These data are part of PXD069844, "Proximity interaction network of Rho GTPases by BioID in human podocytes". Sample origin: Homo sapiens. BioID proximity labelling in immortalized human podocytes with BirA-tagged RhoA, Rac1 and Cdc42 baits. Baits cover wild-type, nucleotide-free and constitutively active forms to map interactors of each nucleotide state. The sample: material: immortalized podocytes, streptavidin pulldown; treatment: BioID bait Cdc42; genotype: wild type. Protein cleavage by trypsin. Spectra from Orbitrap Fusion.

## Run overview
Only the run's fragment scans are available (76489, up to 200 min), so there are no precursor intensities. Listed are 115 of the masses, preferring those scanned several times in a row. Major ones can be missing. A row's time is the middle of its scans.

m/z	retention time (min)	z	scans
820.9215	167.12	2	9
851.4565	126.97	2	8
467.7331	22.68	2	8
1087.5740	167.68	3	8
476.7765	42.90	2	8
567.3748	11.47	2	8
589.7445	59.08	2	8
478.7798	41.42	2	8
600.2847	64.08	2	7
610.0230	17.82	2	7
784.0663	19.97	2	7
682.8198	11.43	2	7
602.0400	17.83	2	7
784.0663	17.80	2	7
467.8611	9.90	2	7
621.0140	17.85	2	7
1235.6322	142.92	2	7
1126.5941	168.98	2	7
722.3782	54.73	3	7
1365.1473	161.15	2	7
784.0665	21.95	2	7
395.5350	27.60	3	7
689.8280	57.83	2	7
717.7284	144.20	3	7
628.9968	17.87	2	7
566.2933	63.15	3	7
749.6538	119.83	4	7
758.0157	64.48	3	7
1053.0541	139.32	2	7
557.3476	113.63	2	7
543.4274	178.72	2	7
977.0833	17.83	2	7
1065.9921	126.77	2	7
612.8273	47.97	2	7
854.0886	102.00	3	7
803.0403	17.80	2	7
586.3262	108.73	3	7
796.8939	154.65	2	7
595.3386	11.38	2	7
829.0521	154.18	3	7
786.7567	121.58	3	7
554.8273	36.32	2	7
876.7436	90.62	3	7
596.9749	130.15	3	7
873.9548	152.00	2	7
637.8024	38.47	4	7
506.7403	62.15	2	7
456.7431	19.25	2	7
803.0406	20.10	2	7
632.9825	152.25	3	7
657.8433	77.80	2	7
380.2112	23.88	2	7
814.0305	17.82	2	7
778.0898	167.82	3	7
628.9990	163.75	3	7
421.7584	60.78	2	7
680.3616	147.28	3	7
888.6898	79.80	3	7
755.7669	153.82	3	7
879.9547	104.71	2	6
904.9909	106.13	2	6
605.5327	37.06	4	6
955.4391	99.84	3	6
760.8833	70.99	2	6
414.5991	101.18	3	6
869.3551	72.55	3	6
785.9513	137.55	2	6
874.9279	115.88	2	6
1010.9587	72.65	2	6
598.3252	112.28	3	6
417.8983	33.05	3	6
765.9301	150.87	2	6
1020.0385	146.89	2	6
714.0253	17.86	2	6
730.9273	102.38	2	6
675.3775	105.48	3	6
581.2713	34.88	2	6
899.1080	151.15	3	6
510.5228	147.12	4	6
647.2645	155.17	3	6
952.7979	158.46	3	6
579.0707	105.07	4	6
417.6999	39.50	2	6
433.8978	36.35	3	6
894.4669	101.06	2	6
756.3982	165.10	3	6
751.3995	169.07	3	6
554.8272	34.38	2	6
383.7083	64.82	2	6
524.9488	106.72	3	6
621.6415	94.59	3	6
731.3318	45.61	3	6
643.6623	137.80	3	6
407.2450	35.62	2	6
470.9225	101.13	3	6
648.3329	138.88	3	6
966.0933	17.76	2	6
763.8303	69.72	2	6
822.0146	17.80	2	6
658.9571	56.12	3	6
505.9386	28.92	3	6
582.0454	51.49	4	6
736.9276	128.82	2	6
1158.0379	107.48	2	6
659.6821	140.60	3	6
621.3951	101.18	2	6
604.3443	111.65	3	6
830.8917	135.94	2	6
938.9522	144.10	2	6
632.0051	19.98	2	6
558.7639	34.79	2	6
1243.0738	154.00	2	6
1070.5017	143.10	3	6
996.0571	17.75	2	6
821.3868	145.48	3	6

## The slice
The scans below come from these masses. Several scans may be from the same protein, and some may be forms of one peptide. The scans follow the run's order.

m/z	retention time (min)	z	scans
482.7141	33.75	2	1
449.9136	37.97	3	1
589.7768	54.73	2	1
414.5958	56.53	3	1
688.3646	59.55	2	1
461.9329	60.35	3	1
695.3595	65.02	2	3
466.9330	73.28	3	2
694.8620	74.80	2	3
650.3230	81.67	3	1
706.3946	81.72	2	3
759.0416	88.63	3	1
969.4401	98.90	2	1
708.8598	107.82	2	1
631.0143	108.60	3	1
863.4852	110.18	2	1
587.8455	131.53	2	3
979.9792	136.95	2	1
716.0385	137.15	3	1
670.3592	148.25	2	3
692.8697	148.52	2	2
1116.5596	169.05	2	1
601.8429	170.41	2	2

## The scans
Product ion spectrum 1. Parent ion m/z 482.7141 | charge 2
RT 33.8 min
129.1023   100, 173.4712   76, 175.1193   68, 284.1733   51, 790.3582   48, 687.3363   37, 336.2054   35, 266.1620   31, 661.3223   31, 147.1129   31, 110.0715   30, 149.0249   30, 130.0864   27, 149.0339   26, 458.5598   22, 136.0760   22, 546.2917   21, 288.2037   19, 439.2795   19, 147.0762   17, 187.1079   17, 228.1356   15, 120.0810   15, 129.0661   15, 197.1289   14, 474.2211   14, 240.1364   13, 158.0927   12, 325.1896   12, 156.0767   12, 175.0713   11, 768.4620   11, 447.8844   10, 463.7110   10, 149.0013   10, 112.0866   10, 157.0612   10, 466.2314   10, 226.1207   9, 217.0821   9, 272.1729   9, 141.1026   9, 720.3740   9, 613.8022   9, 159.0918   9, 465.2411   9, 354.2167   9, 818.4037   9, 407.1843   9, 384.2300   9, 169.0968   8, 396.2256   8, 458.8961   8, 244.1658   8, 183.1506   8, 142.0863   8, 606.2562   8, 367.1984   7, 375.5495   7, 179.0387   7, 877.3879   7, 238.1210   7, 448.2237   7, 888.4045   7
Matched peaks:
| m/z | ion |
|---|---|
| 112.0866 | imm. R-NH3 |
| 147.0762 | a2 |
| 157.0612 | b2-H2O |
| 158.0927 | y1-NH3 |
| 175.0713 | b2 |
| 175.1193 | y1 |
| 288.2037 | y2 |
| 546.2917 | y4 |
| 661.3223 | y5 |
| 790.3582 | y6 |
| 877.3879 | y7 |
Rank 1: SSEDEELR, probability 99%

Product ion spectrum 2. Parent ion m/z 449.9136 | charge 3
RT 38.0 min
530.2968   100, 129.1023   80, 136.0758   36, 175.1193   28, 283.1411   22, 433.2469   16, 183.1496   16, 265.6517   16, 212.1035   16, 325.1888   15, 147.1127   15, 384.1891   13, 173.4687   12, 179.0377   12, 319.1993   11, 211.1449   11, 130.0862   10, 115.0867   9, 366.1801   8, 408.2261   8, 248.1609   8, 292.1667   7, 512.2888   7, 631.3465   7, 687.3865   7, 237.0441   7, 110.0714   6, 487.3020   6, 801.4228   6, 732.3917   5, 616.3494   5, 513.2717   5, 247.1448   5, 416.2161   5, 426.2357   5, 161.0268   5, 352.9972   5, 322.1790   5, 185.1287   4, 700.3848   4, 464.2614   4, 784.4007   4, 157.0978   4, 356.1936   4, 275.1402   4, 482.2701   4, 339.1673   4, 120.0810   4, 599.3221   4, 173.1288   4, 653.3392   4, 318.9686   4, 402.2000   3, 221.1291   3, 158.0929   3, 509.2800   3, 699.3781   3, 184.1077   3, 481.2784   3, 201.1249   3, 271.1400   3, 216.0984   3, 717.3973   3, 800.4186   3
Matched peaks:
| m/z | ion |
|---|---|
| 129.1023 | y1-H2O |
| 130.0862 | y1-NH3 |
| 136.0758 | imm. Y |
| 147.1127 | y1 |
| 183.1496 | int PL-CO |
| 184.1077 | int PN-CO |
| 211.1449 | int PL |
| 212.1035 | int PN |
| 216.0984 | int NT |
| 248.1609 | y2 |
| 265.6517 | y5^2 |
| 275.1402 | b2-NH3 |
| 283.1411 | int PNA |
| 292.1667 | b2 |
| 319.1993 | y3 |
| 325.1888 | int PLN |
| 384.1891 | int TPNA |
| 416.2161 | y4-NH3 |
| 426.2357 | int PLNT |
| 433.2469 | y4 |
| 512.2888 | y5-H2O |
| 513.2717 | y5-NH3 |
| 530.2968 | y5 |
| 599.3221 | b5-NH3 |
| 616.3494 | b5 |
| 631.3465 | y6 |
| 717.3973 | b6 |
| 732.3917 | y7 |
| 801.4228 | b7-NH3 |
Rank 1: YKPLNTTPNATK, probability 99%

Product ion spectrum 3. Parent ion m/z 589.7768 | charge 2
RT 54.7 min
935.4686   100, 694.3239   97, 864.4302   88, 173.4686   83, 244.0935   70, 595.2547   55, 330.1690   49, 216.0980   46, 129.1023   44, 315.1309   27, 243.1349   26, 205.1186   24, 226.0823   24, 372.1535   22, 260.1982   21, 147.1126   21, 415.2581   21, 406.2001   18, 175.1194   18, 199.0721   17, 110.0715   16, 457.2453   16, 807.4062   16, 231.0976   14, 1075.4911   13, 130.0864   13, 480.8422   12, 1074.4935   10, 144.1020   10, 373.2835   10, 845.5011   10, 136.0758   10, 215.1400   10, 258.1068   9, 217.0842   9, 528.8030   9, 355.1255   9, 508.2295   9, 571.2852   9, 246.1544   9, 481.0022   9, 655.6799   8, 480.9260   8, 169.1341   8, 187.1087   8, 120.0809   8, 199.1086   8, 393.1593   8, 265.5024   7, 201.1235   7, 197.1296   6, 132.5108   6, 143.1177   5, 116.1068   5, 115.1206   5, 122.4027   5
Matched peaks:
| m/z | ion |
|---|---|
| 175.1194 | y1 |
| 187.1087 | int VS |
| 216.0980 | a2 |
| 226.0823 | b2-H2O |
| 244.0935 | b2 |
| 246.1544 | y2 |
| 315.1309 | b3 |
| 355.1255 | b4-NH3 |
| 372.1535 | b4 |
| 595.2547 | y5 |
| 694.3239 | y6 |
| 807.4062 | y7 |
| 864.4302 | y8 |
| 935.4686 | y9 |
Rank 1: NEAGIVSC(+58.01)TAR, probability 99%

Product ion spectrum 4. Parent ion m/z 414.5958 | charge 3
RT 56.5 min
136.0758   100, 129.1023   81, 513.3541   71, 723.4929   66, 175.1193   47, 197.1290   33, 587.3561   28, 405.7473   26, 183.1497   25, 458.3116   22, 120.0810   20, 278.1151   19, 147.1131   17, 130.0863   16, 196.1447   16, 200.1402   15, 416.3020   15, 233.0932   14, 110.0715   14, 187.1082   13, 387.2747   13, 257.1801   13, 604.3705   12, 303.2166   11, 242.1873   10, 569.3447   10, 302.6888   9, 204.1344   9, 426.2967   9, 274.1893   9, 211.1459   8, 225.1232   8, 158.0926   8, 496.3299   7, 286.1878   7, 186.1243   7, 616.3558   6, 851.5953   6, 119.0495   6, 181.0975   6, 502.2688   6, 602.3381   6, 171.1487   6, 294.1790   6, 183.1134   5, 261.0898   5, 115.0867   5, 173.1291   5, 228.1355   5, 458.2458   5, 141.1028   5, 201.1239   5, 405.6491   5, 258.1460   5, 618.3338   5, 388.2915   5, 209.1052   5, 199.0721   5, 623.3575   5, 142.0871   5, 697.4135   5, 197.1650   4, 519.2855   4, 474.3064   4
Matched peaks:
| m/z | ion |
|---|---|
| 136.0758 | imm. Y |
| 158.0926 | y1-NH3 |
| 175.1193 | y1 |
| 183.1497 | int PI-CO |
| 200.1402 | y3-NH3^2 |
| 211.1459 | int PI |
| 228.1355 | int NL |
| 242.1873 | int LK |
| 257.1801 | y4^2 |
| 261.0898 | b2-NH3 |
| 278.1151 | b2 |
| 286.1878 | y2-NH3 |
| 303.2166 | y2 |
| 416.3020 | y3 |
| 426.2967 | y7^2 |
| 496.3299 | y4-NH3 |
| 502.2688 | b4-NH3 |
| 513.3541 | y4 |
| 616.3558 | b5 |
| 723.4929 | y6 |
| 851.5953 | y7 |
Rank 1: YNLKPIPLKR, probability 99%

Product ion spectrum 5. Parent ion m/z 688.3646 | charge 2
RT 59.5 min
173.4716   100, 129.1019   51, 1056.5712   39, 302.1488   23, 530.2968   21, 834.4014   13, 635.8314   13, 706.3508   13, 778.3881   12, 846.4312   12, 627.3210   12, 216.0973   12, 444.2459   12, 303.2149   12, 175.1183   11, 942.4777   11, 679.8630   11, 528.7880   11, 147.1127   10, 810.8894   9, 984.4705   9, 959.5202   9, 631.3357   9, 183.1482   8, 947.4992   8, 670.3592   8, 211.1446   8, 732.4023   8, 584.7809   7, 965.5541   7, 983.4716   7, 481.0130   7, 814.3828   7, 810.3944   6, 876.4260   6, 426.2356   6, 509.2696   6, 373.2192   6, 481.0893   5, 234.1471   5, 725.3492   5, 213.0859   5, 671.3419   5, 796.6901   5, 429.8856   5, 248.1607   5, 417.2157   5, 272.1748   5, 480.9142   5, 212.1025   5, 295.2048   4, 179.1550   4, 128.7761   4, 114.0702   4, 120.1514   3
Against scan 2, this peptide measures about 28.00 Da heavier. Shared peaks include that scan's y1, y2, y6 and y7.
Matched peaks:
| m/z | ion |
|---|---|
| 129.1019 | y1-H2O |
| 147.1127 | y1 |
| 248.1607 | y2 |
| 302.1488 | b2-H2O |
| 417.2157 | b3 |
| 426.2356 | int PLNT |
| 528.7880 | y10^2 |
| 530.2968 | b4 |
| 627.3210 | b5-NH3 |
| 631.3357 | y6 |
| 679.8630 | precursor-NH3^2 |
| 732.4023 | y7 |
| 846.4312 | b7 |
| 942.4777 | y9-NH3 |
| 959.5202 | y9 |
| 1056.5712 | y10 |
Rank 1: (+27.99)-YKPLNTTPNATK, probability 85%; or something unlisted, probability 15%

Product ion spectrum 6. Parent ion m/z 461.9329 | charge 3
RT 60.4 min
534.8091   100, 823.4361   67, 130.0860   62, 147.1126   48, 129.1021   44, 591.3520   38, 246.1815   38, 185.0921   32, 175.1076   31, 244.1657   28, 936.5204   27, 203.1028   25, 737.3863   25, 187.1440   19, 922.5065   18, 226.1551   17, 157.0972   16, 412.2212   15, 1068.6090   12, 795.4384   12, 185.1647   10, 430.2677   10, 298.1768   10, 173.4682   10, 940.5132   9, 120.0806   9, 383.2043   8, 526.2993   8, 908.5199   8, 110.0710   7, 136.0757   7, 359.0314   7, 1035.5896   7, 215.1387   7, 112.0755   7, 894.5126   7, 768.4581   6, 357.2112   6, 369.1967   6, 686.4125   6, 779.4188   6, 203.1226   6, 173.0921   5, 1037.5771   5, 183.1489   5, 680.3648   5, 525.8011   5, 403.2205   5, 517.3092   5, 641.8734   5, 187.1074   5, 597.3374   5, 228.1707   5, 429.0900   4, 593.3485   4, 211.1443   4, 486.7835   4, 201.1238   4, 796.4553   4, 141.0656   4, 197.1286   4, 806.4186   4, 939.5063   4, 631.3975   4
Matched peaks:
| m/z | ion |
|---|---|
| 129.1021 | y1-H2O |
| 130.0860 | y1-NH3 |
| 147.1126 | y1 |
| 175.1076 | a2 |
| 183.1489 | int LP-CO |
| 185.0921 | b2-H2O |
| 187.1440 | int TL-CO |
| 197.1286 | int TL-H2O |
| 203.1028 | b2 |
| 211.1443 | int LP |
| 215.1387 | int TL |
| 228.1707 | y2-H2O |
| 246.1815 | y2 |
| 298.1768 | b3-H2O |
| 357.2112 | y3-H2O |
| 383.2043 | int PER |
| 525.8011 | y9-H2O^2 |
| 526.2993 | y9-NH3^2 |
| 534.8091 | y9^2 |
| 591.3520 | y10^2 |
| 641.8734 | y11^2 |
| 680.3648 | b6-H2O |
| 686.4125 | y6 |
| 795.4384 | b7 |
| 908.5199 | b8 |
| 1068.6090 | y9 |
Rank 1: TTLPERPLTEVK, probability 99%

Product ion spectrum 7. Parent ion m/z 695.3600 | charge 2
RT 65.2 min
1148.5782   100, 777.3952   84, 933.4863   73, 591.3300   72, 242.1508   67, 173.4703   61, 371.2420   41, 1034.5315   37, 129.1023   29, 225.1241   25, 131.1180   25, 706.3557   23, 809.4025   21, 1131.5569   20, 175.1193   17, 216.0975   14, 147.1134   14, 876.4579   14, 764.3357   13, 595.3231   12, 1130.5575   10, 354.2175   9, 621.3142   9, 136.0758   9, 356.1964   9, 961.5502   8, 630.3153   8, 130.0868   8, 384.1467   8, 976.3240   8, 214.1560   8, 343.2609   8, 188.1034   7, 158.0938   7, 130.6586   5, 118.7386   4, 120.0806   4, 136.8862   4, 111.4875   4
Matched peaks:
| m/z | ion |
|---|---|
| 136.0758 | imm. Y |
| 158.0938 | y1-NH3 |
| 175.1193 | y1 |
| 188.1034 | int NT-CO |
| 214.1560 | a2 |
| 216.0975 | int NT |
| 225.1241 | b2-NH3 |
| 242.1508 | b2 |
| 354.2175 | y3-NH3 |
| 356.1964 | b3 |
| 371.2420 | y3 |
| 591.3300 | y5 |
| 595.3231 | b6-H2O |
| 630.3153 | y12-NH3^2 |
| 706.3557 | y6 |
| 777.3952 | y7 |
| 876.4579 | y8 |
| 933.4863 | y9 |
| 1034.5315 | y10 |
| 1130.5575 | y11-H2O |
| 1131.5569 | y11-NH3 |
| 1148.5782 | y11 |
Rank 1: LQNTGVADGYPVR, probability 99%

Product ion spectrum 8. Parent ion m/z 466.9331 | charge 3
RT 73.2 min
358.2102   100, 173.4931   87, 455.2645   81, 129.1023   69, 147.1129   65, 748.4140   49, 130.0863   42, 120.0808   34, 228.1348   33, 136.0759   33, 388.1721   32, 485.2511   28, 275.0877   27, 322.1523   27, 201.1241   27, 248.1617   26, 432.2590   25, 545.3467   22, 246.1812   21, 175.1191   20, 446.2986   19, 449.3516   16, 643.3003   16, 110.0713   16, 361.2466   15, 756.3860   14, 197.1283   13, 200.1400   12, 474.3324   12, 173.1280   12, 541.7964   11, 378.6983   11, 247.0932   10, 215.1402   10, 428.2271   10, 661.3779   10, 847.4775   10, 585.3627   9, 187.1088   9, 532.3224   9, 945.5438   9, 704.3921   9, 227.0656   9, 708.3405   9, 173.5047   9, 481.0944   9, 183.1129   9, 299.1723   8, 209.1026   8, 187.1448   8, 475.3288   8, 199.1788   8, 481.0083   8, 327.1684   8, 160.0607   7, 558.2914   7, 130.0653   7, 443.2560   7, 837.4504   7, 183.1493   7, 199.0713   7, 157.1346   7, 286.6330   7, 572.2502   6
Matched peaks:
| m/z | ion |
|---|---|
| 110.0713 | imm. H |
| 129.1023 | y1-H2O |
| 130.0863 | y1-NH3 |
| 136.0759 | imm. Y |
| 147.1129 | y1 |
| 209.1026 | b2 |
| 246.1812 | y2 |
| 299.1723 | int NLA |
| 322.1523 | b5^2 |
| 378.6983 | b6^2 |
| 428.2271 | b7^2 |
| 443.2560 | y11^3 |
| 485.2511 | b8^2 |
| 541.7964 | b9^2 |
| 643.3003 | b5 |
| 756.3860 | b6 |
| 837.4504 | b7-H2O |
Rank 1: AHRYDLVNLAVK, probability 99%

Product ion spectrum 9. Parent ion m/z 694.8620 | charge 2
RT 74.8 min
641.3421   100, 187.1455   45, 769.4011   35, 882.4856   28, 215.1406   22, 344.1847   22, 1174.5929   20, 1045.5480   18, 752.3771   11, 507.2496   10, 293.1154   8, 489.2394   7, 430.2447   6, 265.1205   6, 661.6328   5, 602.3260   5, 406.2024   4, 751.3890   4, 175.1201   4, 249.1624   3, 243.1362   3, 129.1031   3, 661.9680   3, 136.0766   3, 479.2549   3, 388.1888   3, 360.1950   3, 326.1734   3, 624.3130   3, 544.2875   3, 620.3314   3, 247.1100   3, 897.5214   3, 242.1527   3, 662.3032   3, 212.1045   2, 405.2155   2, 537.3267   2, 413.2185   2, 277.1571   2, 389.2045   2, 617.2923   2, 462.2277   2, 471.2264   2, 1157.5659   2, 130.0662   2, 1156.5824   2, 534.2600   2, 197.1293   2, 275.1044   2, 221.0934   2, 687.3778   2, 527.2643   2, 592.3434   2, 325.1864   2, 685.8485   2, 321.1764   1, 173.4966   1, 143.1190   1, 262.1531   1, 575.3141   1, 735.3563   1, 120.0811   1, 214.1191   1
Matched peaks:
| m/z | ion |
|---|---|
| 136.0766 | imm. Y |
| 175.1201 | y1 |
| 187.1455 | a2 |
| 197.1293 | b2-H2O |
| 212.1045 | int PN |
| 215.1406 | b2 |
| 242.1527 | int LQ |
| 243.1362 | int IE |
| 249.1624 | int YL-CO |
| 262.1531 | y2 |
| 265.1205 | int EY-CO |
| 275.1044 | int EY-H2O |
| 277.1571 | int YL |
| 293.1154 | int EY |
| 321.1764 | y6^2 |
| 326.1734 | b3-H2O |
| 344.1847 | b3 |
| 388.1888 | int IEY-H2O |
| 405.2155 | int YLQ |
| 406.2024 | int IEY |
| 413.2185 | y4-NH3 |
| 430.2447 | y4 |
| 479.2549 | a4 |
| 489.2394 | b4-H2O |
| 507.2496 | b4 |
| 527.2643 | y5-NH3 |
| 534.2600 | int EYLQ |
| 544.2875 | y5 |
| 602.3260 | b5-H2O |
| 620.3314 | b5 |
| 624.3130 | y6-NH3 |
| 641.3421 | y6 |
| 751.3890 | y7-H2O |
| 752.3771 | y7-NH3 |
| 769.4011 | y7 |
| 882.4856 | y8 |
| 1045.5480 | y9 |
| 1156.5824 | y10-H2O |
| 1157.5659 | y10-NH3 |
| 1174.5929 | y10 |
Rank 1: TIEYLQPNPASR, probability 99%

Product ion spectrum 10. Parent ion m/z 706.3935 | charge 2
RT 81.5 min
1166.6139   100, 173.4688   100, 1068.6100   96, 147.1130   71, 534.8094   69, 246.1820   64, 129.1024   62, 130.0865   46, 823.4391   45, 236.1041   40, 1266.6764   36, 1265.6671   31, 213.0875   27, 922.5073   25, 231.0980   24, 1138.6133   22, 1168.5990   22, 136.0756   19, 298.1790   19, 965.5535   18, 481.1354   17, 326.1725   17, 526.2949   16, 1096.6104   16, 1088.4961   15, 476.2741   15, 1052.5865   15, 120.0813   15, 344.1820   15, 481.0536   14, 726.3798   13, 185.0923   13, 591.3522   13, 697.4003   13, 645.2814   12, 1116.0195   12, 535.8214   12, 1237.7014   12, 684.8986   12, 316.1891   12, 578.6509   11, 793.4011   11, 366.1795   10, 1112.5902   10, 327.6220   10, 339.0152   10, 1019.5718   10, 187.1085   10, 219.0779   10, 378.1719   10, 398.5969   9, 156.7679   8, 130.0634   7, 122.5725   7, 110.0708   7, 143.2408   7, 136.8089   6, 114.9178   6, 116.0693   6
Against scan 6, this peptide measures about 28.00 Da heavier. Recurring here: scan 6's y1, y2, y9, y9^2 and y10^2. Moved by the same mass: that scan's b2 to 231.0980, b7 to 823.4391.
Matched peaks:
| m/z | ion |
|---|---|
| 129.1024 | y1-H2O |
| 130.0865 | y1-NH3 |
| 147.1130 | y1 |
| 213.0875 | b2-H2O |
| 231.0980 | b2 |
| 246.1820 | y2 |
| 316.1891 | a3 |
| 326.1725 | b3-H2O |
| 344.1820 | b3 |
| 476.2741 | y4 |
| 526.2949 | y9-NH3^2 |
| 534.8094 | y9^2 |
| 591.3522 | y10^2 |
| 697.4003 | precursor-H2O^2 |
| 726.3798 | b6 |
| 823.4391 | b7 |
| 1019.5718 | b9-H2O |
| 1068.6100 | y9 |
| 1138.6133 | a10 |
| 1166.6139 | b10 |
| 1265.6671 | b11 |
| 1266.6764 | b11 iso1 |
Rank 1: (+27.99)-TTLPERPLTEVK, probability 75%; or T(+27.99)TLPERPLTEVK, probability 10%; or TT(+27.99)LPERPLTEVK, probability 10%

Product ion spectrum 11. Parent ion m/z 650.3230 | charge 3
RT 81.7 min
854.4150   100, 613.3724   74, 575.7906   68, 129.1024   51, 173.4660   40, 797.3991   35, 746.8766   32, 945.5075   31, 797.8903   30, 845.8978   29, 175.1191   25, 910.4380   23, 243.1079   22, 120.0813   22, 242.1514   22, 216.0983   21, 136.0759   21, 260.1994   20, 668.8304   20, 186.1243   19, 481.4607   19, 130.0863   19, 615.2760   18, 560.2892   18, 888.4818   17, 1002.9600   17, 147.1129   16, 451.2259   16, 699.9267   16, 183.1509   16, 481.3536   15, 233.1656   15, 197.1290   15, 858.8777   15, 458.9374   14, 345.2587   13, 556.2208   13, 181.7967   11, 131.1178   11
Matched peaks:
| m/z | ion |
|---|---|
| 136.0759 | imm. Y |
| 175.1191 | y1 |
| 242.1514 | b2 |
| 575.7906 | y9^2 |
| 668.8304 | y11^2 |
| 746.8766 | y13^2 |
| 797.3991 | y14^2 |
| 845.8978 | y15-NH3^2 |
| 854.4150 | y15^2 |
Rank 1: LQNTGVADGYPVRLEC(+58.01)R, probability 90%

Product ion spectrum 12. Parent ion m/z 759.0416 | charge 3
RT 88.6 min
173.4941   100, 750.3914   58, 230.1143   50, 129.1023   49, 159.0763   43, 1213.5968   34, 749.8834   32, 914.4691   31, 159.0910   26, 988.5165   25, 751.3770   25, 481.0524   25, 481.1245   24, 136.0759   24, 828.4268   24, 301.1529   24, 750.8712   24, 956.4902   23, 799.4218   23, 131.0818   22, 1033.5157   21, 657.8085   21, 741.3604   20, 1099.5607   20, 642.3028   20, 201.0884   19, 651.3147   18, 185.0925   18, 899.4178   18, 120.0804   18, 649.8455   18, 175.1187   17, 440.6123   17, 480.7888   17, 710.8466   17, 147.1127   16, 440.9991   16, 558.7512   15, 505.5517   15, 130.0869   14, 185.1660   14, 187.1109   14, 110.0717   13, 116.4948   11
Matched peaks:
| m/z | ion |
|---|---|
| 110.0717 | imm. H |
| 120.0804 | imm. F |
| 129.1023 | y1-H2O |
| 130.0869 | y1-NH3 |
| 131.0818 | a2 |
| 147.1127 | y1 |
| 159.0763 | b2 |
| 159.0910 | imm. W |
| 230.1143 | b3 |
| 301.1529 | b4 |
| 741.3604 | y14-NH3^2 |
| 749.8834 | y14^2 |
| 750.3914 | y14^2 iso1 |
| 799.4218 | y15^2 |
| 914.4691 | y9 |
| 1099.5607 | y11 |
| 1213.5968 | y12 |
Rank 1: SAAAETFVWVNNASAHSQSVAK, probability 90%

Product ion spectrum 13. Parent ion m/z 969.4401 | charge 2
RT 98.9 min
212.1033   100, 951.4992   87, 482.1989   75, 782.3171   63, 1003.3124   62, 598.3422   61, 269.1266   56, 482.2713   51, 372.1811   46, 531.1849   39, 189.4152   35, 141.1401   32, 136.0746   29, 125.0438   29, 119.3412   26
Matched peaks:
| m/z | ion |
|---|---|
| 136.0746 | imm. Y |
| 212.1033 | b2 |
| 269.1266 | b3 |
| 782.3171 | y6 |
Rank 1: NPGYPQSEGLLGEC(+58.01)M(+15.99)IR, probability 60%; or something unlisted, probability 40%

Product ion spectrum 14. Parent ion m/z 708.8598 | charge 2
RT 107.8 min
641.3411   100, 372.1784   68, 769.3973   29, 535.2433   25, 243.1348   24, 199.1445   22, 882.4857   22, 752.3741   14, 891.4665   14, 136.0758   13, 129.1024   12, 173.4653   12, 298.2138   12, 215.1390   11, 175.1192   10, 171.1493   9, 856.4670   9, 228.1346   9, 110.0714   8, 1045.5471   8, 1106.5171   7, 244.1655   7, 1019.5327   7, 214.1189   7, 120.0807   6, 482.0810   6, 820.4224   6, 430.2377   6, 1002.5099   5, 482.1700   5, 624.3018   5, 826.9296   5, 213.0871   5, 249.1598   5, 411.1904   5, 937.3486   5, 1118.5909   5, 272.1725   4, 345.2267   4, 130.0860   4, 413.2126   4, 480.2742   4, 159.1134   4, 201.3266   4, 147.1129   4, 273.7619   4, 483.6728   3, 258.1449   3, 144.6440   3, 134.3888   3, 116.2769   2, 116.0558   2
Relative to scan 9, the neutral mass is about 28.00 Da heavier. Recurring here: that scan's y1, y4, y6, y7, y8 and y9. Moved by the same mass: that scan's b2 to 243.1348, b3 to 372.1784, b4 to 535.2433.
Matched peaks:
| m/z | ion |
|---|---|
| 136.0758 | imm. Y |
| 175.1192 | y1 |
| 215.1390 | a2 |
| 243.1348 | b2 |
| 372.1784 | b3 |
| 413.2126 | y4-NH3 |
| 430.2377 | y4 |
| 535.2433 | b4 |
| 641.3411 | y6 |
| 752.3741 | y7-NH3 |
| 769.3973 | y7 |
| 882.4857 | y8 |
| 1045.5471 | y9 |
Rank 1: (+27.99)-TIEYLQPNPASR, probability 90%

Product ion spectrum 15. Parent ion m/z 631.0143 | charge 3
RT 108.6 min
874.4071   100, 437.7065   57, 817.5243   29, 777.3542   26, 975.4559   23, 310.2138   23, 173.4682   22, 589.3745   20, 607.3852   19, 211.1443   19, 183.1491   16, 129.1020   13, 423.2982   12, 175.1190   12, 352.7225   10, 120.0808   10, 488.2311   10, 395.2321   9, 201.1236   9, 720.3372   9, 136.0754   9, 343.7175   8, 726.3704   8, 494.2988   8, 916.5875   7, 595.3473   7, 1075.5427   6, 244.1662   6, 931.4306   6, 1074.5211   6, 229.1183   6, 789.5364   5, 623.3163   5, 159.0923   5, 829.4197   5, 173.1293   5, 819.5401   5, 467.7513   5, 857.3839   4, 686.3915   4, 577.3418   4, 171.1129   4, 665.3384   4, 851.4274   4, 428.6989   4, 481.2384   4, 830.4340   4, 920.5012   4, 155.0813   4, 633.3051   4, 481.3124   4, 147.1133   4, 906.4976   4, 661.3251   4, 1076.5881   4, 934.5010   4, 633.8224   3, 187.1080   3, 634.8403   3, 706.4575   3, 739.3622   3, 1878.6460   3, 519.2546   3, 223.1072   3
Matched peaks:
| m/z | ion |
|---|---|
| 155.0813 | int PG |
| 173.1293 | int VT-CO |
| 175.1190 | y1 |
| 183.1491 | a2 |
| 201.1236 | int VT |
| 211.1443 | b2 |
| 310.2138 | b3 |
| 395.2321 | int LPSP |
| 423.2982 | b4 |
| 428.6989 | y8-H2O^2 |
| 437.7065 | y8^2 |
| 488.2311 | y9^2 |
| 494.2988 | int PSPLV |
| 519.2546 | y4 |
| 589.3745 | b6-H2O |
| 595.3473 | int PSPLVT |
| 607.3852 | b6 |
| 633.3051 | y5 |
| 633.8224 | y12-H2O^2 |
| 720.3372 | y6 |
| 726.3704 | y14-NH3^2 |
| 777.3542 | y7 |
| 817.5243 | b8 |
| 857.3839 | y8-NH3 |
| 874.4071 | y8 |
| 916.5875 | b9 |
| 975.4559 | y9 |
| 1074.5211 | y10 |
Rank 1: PLVLPSPLVTPGSNSQER, probability 99%

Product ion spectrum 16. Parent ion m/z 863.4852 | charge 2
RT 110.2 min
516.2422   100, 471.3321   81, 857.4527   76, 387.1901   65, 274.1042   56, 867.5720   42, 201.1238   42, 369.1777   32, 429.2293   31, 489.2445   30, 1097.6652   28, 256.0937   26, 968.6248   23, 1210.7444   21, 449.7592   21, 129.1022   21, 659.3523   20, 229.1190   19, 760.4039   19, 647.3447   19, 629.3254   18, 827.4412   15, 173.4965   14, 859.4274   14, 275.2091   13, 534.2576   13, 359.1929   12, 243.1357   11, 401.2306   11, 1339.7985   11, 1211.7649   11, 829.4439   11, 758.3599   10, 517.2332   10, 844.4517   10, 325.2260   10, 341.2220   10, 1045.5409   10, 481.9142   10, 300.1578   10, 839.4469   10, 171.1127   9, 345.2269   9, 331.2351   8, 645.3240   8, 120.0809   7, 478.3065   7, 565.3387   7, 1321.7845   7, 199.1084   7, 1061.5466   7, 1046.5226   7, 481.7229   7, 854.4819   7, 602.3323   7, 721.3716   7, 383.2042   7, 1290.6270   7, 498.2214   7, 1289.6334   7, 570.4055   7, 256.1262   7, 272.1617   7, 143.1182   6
Matched peaks:
| m/z | ion |
|---|---|
| 129.1022 | y1-H2O |
| 256.0937 | b3-H2O |
| 272.1617 | int TGL |
| 274.1042 | b3 |
| 275.2091 | y2 |
| 300.1578 | int GLE |
| 325.2260 | int PVK |
| 359.1929 | a4 |
| 369.1777 | b4-H2O |
| 387.1901 | b4 |
| 471.3321 | y4 |
| 498.2214 | b5-H2O |
| 516.2422 | b5 |
| 570.4055 | y5 |
| 629.3254 | b6 |
| 758.3599 | b7 |
| 854.4819 | precursor-H2O^2 |
| 867.5720 | y8 |
| 968.6248 | y9 |
| 1097.6652 | y10 |
| 1210.7444 | y11 |
| 1321.7845 | y12-H2O |
| 1339.7985 | y12 |
Rank 1: (+27.99)-STGLELETPSLVPVKK, probability 85%; or something unlisted, probability 15%

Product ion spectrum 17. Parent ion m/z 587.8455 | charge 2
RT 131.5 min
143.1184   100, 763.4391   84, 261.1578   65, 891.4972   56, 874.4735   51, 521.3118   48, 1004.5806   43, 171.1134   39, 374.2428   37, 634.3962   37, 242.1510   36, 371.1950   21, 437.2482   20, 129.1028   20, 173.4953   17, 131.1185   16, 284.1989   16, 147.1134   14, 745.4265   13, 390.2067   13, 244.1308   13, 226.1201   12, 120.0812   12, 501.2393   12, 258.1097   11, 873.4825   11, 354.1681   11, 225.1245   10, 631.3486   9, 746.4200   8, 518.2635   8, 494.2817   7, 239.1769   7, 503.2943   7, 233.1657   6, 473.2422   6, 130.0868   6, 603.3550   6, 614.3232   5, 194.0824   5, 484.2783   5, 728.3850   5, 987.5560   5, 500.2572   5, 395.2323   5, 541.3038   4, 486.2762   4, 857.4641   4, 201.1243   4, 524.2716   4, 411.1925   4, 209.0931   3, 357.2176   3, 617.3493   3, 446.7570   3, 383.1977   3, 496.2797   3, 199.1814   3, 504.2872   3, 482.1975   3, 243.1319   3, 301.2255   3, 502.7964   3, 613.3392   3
Matched peaks:
| m/z | ion |
|---|---|
| 120.0812 | imm. F |
| 129.1028 | y1-H2O |
| 130.0868 | y1-NH3 |
| 143.1184 | a2 |
| 147.1134 | y1 |
| 171.1134 | b2 |
| 242.1510 | int LQ |
| 244.1308 | y2-NH3 |
| 258.1097 | int QE |
| 261.1578 | y2 |
| 284.1989 | b3 |
| 357.2176 | y3-NH3 |
| 371.1950 | int LQE |
| 374.2428 | y3 |
| 390.2067 | int ELF |
| 395.2323 | b4-NH3 |
| 437.2482 | y7-H2O^2 |
| 484.2783 | int ILQE |
| 494.2817 | y8-NH3^2 |
| 502.7964 | y8^2 |
| 504.2872 | y4-NH3 |
| 518.2635 | int QELF |
| 521.3118 | y4 |
| 524.2716 | b5-NH3 |
| 541.3038 | b5 |
| 634.3962 | y5 |
| 745.4265 | y6-H2O |
| 746.4200 | y6-NH3 |
| 763.4391 | y6 |
| 873.4825 | y7-H2O |
| 874.4735 | y7-NH3 |
| 891.4972 | y7 |
| 987.5560 | y8-NH3 |
| 1004.5806 | y8 |
Rank 1: GILQELFLNK, probability 99%

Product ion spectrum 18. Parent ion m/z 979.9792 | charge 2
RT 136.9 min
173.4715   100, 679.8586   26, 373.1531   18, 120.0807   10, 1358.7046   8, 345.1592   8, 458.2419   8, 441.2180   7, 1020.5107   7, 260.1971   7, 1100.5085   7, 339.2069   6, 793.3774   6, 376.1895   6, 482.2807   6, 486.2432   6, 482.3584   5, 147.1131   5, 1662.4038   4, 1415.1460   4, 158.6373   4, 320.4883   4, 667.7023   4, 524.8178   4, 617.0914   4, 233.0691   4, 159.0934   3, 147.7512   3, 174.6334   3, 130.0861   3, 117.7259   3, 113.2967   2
Matched peaks:
| m/z | ion |
|---|---|
| 120.0807 | imm. F |
| 130.0861 | y1-NH3 |
| 147.1131 | y1 |
| 260.1971 | y2 |
| 339.2069 | int PLQ |
| 345.1592 | a3 |
| 373.1531 | b3 |
| 376.1895 | int FID |
| 458.2419 | a4 |
| 486.2432 | b4 |
| 679.8586 | y11^2 |
| 793.3774 | y6 |
| 1020.5107 | y8 |
| 1358.7046 | y11 |
Rank 1: (-17.03)-QNFIDPLQNLC(+58.01)EKDLK, probability 90%

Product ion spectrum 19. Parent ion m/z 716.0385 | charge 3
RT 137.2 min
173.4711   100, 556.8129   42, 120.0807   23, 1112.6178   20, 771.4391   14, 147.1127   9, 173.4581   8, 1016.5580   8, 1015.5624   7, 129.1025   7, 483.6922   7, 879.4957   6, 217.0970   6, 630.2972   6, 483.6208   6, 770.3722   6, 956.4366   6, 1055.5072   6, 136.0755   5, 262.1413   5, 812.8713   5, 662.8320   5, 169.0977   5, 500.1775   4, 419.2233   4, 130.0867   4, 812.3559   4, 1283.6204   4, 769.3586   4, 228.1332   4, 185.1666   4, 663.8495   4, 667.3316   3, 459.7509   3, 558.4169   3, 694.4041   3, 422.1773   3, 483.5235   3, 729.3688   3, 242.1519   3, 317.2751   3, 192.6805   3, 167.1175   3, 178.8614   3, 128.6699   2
Matched peaks:
| m/z | ion |
|---|---|
| 120.0807 | imm. F |
| 129.1025 | y1-H2O |
| 130.0867 | y1-NH3 |
| 147.1127 | y1 |
| 228.1332 | b2 |
| 242.1519 | int VAA |
| 419.2233 | y4 |
| 459.7509 | y9^2 |
| 556.8129 | y11^2 |
| 630.2972 | b6 |
| 729.3688 | b7 |
| 771.4391 | y8 |
| 879.4957 | y18^2 |
| 1015.5624 | y10 |
| 1016.5580 | y10 iso1 |
| 1112.6178 | y11 |
Rank 1: INC(+58.01)VAAVFSAPPFPAAIGSQK, probability 99%

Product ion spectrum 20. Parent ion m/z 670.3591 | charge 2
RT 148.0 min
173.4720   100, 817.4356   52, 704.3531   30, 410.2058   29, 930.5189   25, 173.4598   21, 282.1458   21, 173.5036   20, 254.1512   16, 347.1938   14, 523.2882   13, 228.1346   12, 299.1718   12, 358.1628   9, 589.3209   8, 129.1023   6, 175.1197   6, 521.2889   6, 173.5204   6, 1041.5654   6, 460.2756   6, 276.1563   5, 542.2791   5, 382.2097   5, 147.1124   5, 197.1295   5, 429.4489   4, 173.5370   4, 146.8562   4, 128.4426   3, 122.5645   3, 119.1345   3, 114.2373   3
Matched peaks:
| m/z | ion |
|---|---|
| 129.1023 | y1-H2O |
| 147.1124 | y1 |
| 228.1346 | int VQ |
| 254.1512 | a3 |
| 276.1563 | y2 |
| 282.1458 | b3 |
| 299.1718 | int AVQ |
| 347.1938 | y3 |
| 358.1628 | int LDE |
| 382.2097 | a4 |
| 410.2058 | b4 |
| 460.2756 | y4 |
| 523.2882 | b5 |
| 589.3209 | y5 |
| 704.3531 | y6 |
| 817.4356 | y7 |
| 930.5189 | y8 |
Rank 1: (-17.03)-QAVQILDELAEK, probability 99%

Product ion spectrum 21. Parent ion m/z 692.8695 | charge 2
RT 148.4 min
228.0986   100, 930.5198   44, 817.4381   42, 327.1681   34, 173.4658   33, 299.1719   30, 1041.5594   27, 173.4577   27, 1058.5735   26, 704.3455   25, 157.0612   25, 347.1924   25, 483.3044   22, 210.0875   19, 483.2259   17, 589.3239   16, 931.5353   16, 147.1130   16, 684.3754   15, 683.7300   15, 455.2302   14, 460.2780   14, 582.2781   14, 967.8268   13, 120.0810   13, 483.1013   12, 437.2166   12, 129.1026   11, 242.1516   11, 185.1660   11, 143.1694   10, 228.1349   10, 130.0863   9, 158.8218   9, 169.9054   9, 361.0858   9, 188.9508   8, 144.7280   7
Relative to scan 20, the neutral mass is about 45.02 Da heavier. The peaks in common include that scan's y1, y3, y4, y5, y6, y7 and y8. Shifted by that mass: scan 20's b3 to 327.1681, b4 to 455.2302.
Matched peaks:
| m/z | ion |
|---|---|
| 129.1026 | y1-H2O |
| 130.0863 | y1-NH3 |
| 147.1130 | y1 |
| 157.0612 | b1 |
| 210.0875 | b2-H2O |
| 228.0986 | b2 |
| 228.1349 | int VQ |
| 242.1516 | int QI |
| 299.1719 | a3 |
| 327.1681 | b3 |
| 347.1924 | y3 |
| 437.2166 | b4-H2O |
| 455.2302 | b4 |
| 460.2780 | y4 |
| 589.3239 | y5 |
| 704.3455 | y6 |
| 817.4381 | y7 |
| 930.5198 | y8 |
| 1041.5594 | y9-NH3 |
| 1058.5735 | y9 |
Rank 1: (+27.99)-QAVQILDELAEK, probability 90%

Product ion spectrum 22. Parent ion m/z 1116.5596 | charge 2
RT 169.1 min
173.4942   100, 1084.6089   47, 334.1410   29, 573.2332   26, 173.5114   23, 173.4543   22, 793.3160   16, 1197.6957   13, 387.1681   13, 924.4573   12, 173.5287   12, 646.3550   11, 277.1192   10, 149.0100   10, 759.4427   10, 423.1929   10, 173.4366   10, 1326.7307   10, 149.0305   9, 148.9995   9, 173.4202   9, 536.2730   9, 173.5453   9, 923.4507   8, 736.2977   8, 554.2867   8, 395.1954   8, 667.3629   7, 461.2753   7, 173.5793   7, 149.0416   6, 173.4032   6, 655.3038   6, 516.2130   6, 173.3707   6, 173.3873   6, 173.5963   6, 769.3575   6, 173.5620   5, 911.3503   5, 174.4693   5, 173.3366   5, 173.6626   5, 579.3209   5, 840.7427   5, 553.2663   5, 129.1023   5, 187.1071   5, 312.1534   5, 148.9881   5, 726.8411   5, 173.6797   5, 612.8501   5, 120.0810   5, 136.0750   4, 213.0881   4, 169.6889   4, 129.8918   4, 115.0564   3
Matched peaks:
| m/z | ion |
|---|---|
| 120.0810 | imm. F |
| 129.1023 | y1-H2O |
| 136.0750 | imm. Y |
| 334.1410 | int FEG |
| 387.1681 | b3 |
| 461.2753 | y4 |
| 516.2130 | b4 |
| 573.2332 | b5 |
| 646.3550 | y6 |
| 736.2977 | b6 |
| 759.4427 | y7 |
| 793.3160 | b7 |
| 1084.6089 | y10 |
| 1197.6957 | y11 |
| 1326.7307 | y12 |
Rank 1: (-17.03)-QQFEGYGLEIPDILNASNLK, probability 99%

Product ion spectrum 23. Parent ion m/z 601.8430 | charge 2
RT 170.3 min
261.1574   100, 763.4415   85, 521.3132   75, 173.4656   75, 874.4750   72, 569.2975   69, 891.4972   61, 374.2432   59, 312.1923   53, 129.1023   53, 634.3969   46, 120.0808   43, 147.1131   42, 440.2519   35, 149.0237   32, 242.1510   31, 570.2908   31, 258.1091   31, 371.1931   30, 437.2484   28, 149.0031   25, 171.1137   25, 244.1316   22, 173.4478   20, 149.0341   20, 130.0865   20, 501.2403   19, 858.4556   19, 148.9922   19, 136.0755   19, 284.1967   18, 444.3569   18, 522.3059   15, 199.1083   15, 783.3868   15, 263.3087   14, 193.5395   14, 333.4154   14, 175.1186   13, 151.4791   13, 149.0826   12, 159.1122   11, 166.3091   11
Relative to scan 17, the neutral mass is about 27.99 Da heavier. The peaks in common include scan 17's y1, y2, y3, y4, y5, y6 and y7. Shifted by that mass: that scan's b2 to 199.1083, b3 to 312.1923, b5 to 569.2975.
Matched peaks:
| m/z | ion |
|---|---|
| 120.0808 | imm. F |
| 129.1023 | y1-H2O |
| 130.0865 | y1-NH3 |
| 147.1131 | y1 |
| 171.1137 | a2 |
| 199.1083 | b2 |
| 242.1510 | int LQ |
| 244.1316 | y2-NH3 |
| 258.1091 | int QE |
| 261.1574 | y2 |
| 284.1967 | a3 |
| 312.1923 | b3 |
| 371.1931 | int LQE |
| 374.2432 | y3 |
| 437.2484 | y7-H2O^2 |
| 440.2519 | b4 |
| 521.3132 | y4 |
| 569.2975 | b5 |
| 634.3969 | y5 |
| 763.4415 | y6 |
| 874.4750 | y7-NH3 |
| 891.4972 | y7 |
Rank 1: (+27.99)-GILQELFLNK, probability 90%

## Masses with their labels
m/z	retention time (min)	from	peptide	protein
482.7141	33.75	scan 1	SSEDEELR	PPP1R10
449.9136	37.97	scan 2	YKPLNTTPNATK	PPP1R10
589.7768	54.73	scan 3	NEAGIVSC(+58.01)TAR	PALLD (or a close relative)
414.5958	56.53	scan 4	YNLKPIPLKR	PPP1R10
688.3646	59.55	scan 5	(+27.99)-YKPLNTTPNATK	PPP1R10
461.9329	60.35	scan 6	TTLPERPLTEVK	PPP1R10
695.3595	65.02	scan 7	LQNTGVADGYPVR	PALLD
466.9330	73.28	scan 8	AHRYDLVNLAVK	STEAP3
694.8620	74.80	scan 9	TIEYLQPNPASR	SH3GL1 (or a close relative)
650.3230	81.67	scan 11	LQNTGVADGYPVRLEC(+58.01)R	PALLD
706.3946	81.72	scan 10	(+27.99)-TTLPERPLTEVK (site uncertain)	PPP1R10
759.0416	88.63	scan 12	SAAAETFVWVNNASAHSQSVAK	PSD3
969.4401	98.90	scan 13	NPGYPQSEGLLGEC(+58.01)M(+15.99)IR (uncertain)	SH3GL1, if the peptide is right
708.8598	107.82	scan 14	(+27.99)-TIEYLQPNPASR	SH3GL1 (or a close relative)
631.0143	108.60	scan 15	PLVLPSPLVTPGSNSQER	PPP1R10
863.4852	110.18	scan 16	(+27.99)-STGLELETPSLVPVKK	PPP1R10
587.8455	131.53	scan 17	GILQELFLNK	PPP1R10
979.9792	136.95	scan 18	(-17.03)-QNFIDPLQNLC(+58.01)EKDLK	SH3GL1
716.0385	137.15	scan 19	INC(+58.01)VAAVFSAPPFPAAIGSQK	PSD3
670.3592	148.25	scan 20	(-17.03)-QAVQILDELAEK	SH3GL1
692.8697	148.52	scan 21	(+27.99)-QAVQILDELAEK	SH3GL1
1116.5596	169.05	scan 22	(-17.03)-QQFEGYGLEIPDILNASNLK	TMA16
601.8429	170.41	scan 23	(+27.99)-GILQELFLNK	PPP1R10

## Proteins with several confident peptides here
- Scans 1, 2, 4, 5, 6, 10, 15, 16, 17 and 23: 7 peptides of Serine/threonine-protein phosphatase 1 regulatory subunit 10 (PPP1R10, Q96QC0). These scans cover residues 123-130, 168-179, 210-225, 236-245, 263-274, 466-483 and 492-501 of its 940 residues.
- Scans 3, 7 and 11: 3 peptides of Palladin (PALLD, Q8WX93). These scans cover residues 1240-1256 and 1312-1322 of its 1383 residues. 1 of the peptides could also come from a close relative.
- Scans 9, 14, 18, 20 and 21: 3 peptides of Endophilin-A2 (SH3GL1, Q99961). These scans cover residues 54-65, 137-152 and 228-239 of its 368 residues. 1 of the peptides could also come from a close relative. Scan 13 may belong here too.
- Scans 12 and 19: 2 peptides of PH and SEC7 domain-containing protein 3 (PSD3, Q9NYI0). These scans cover residues 5-26 and 893-913 of its 1048 residues.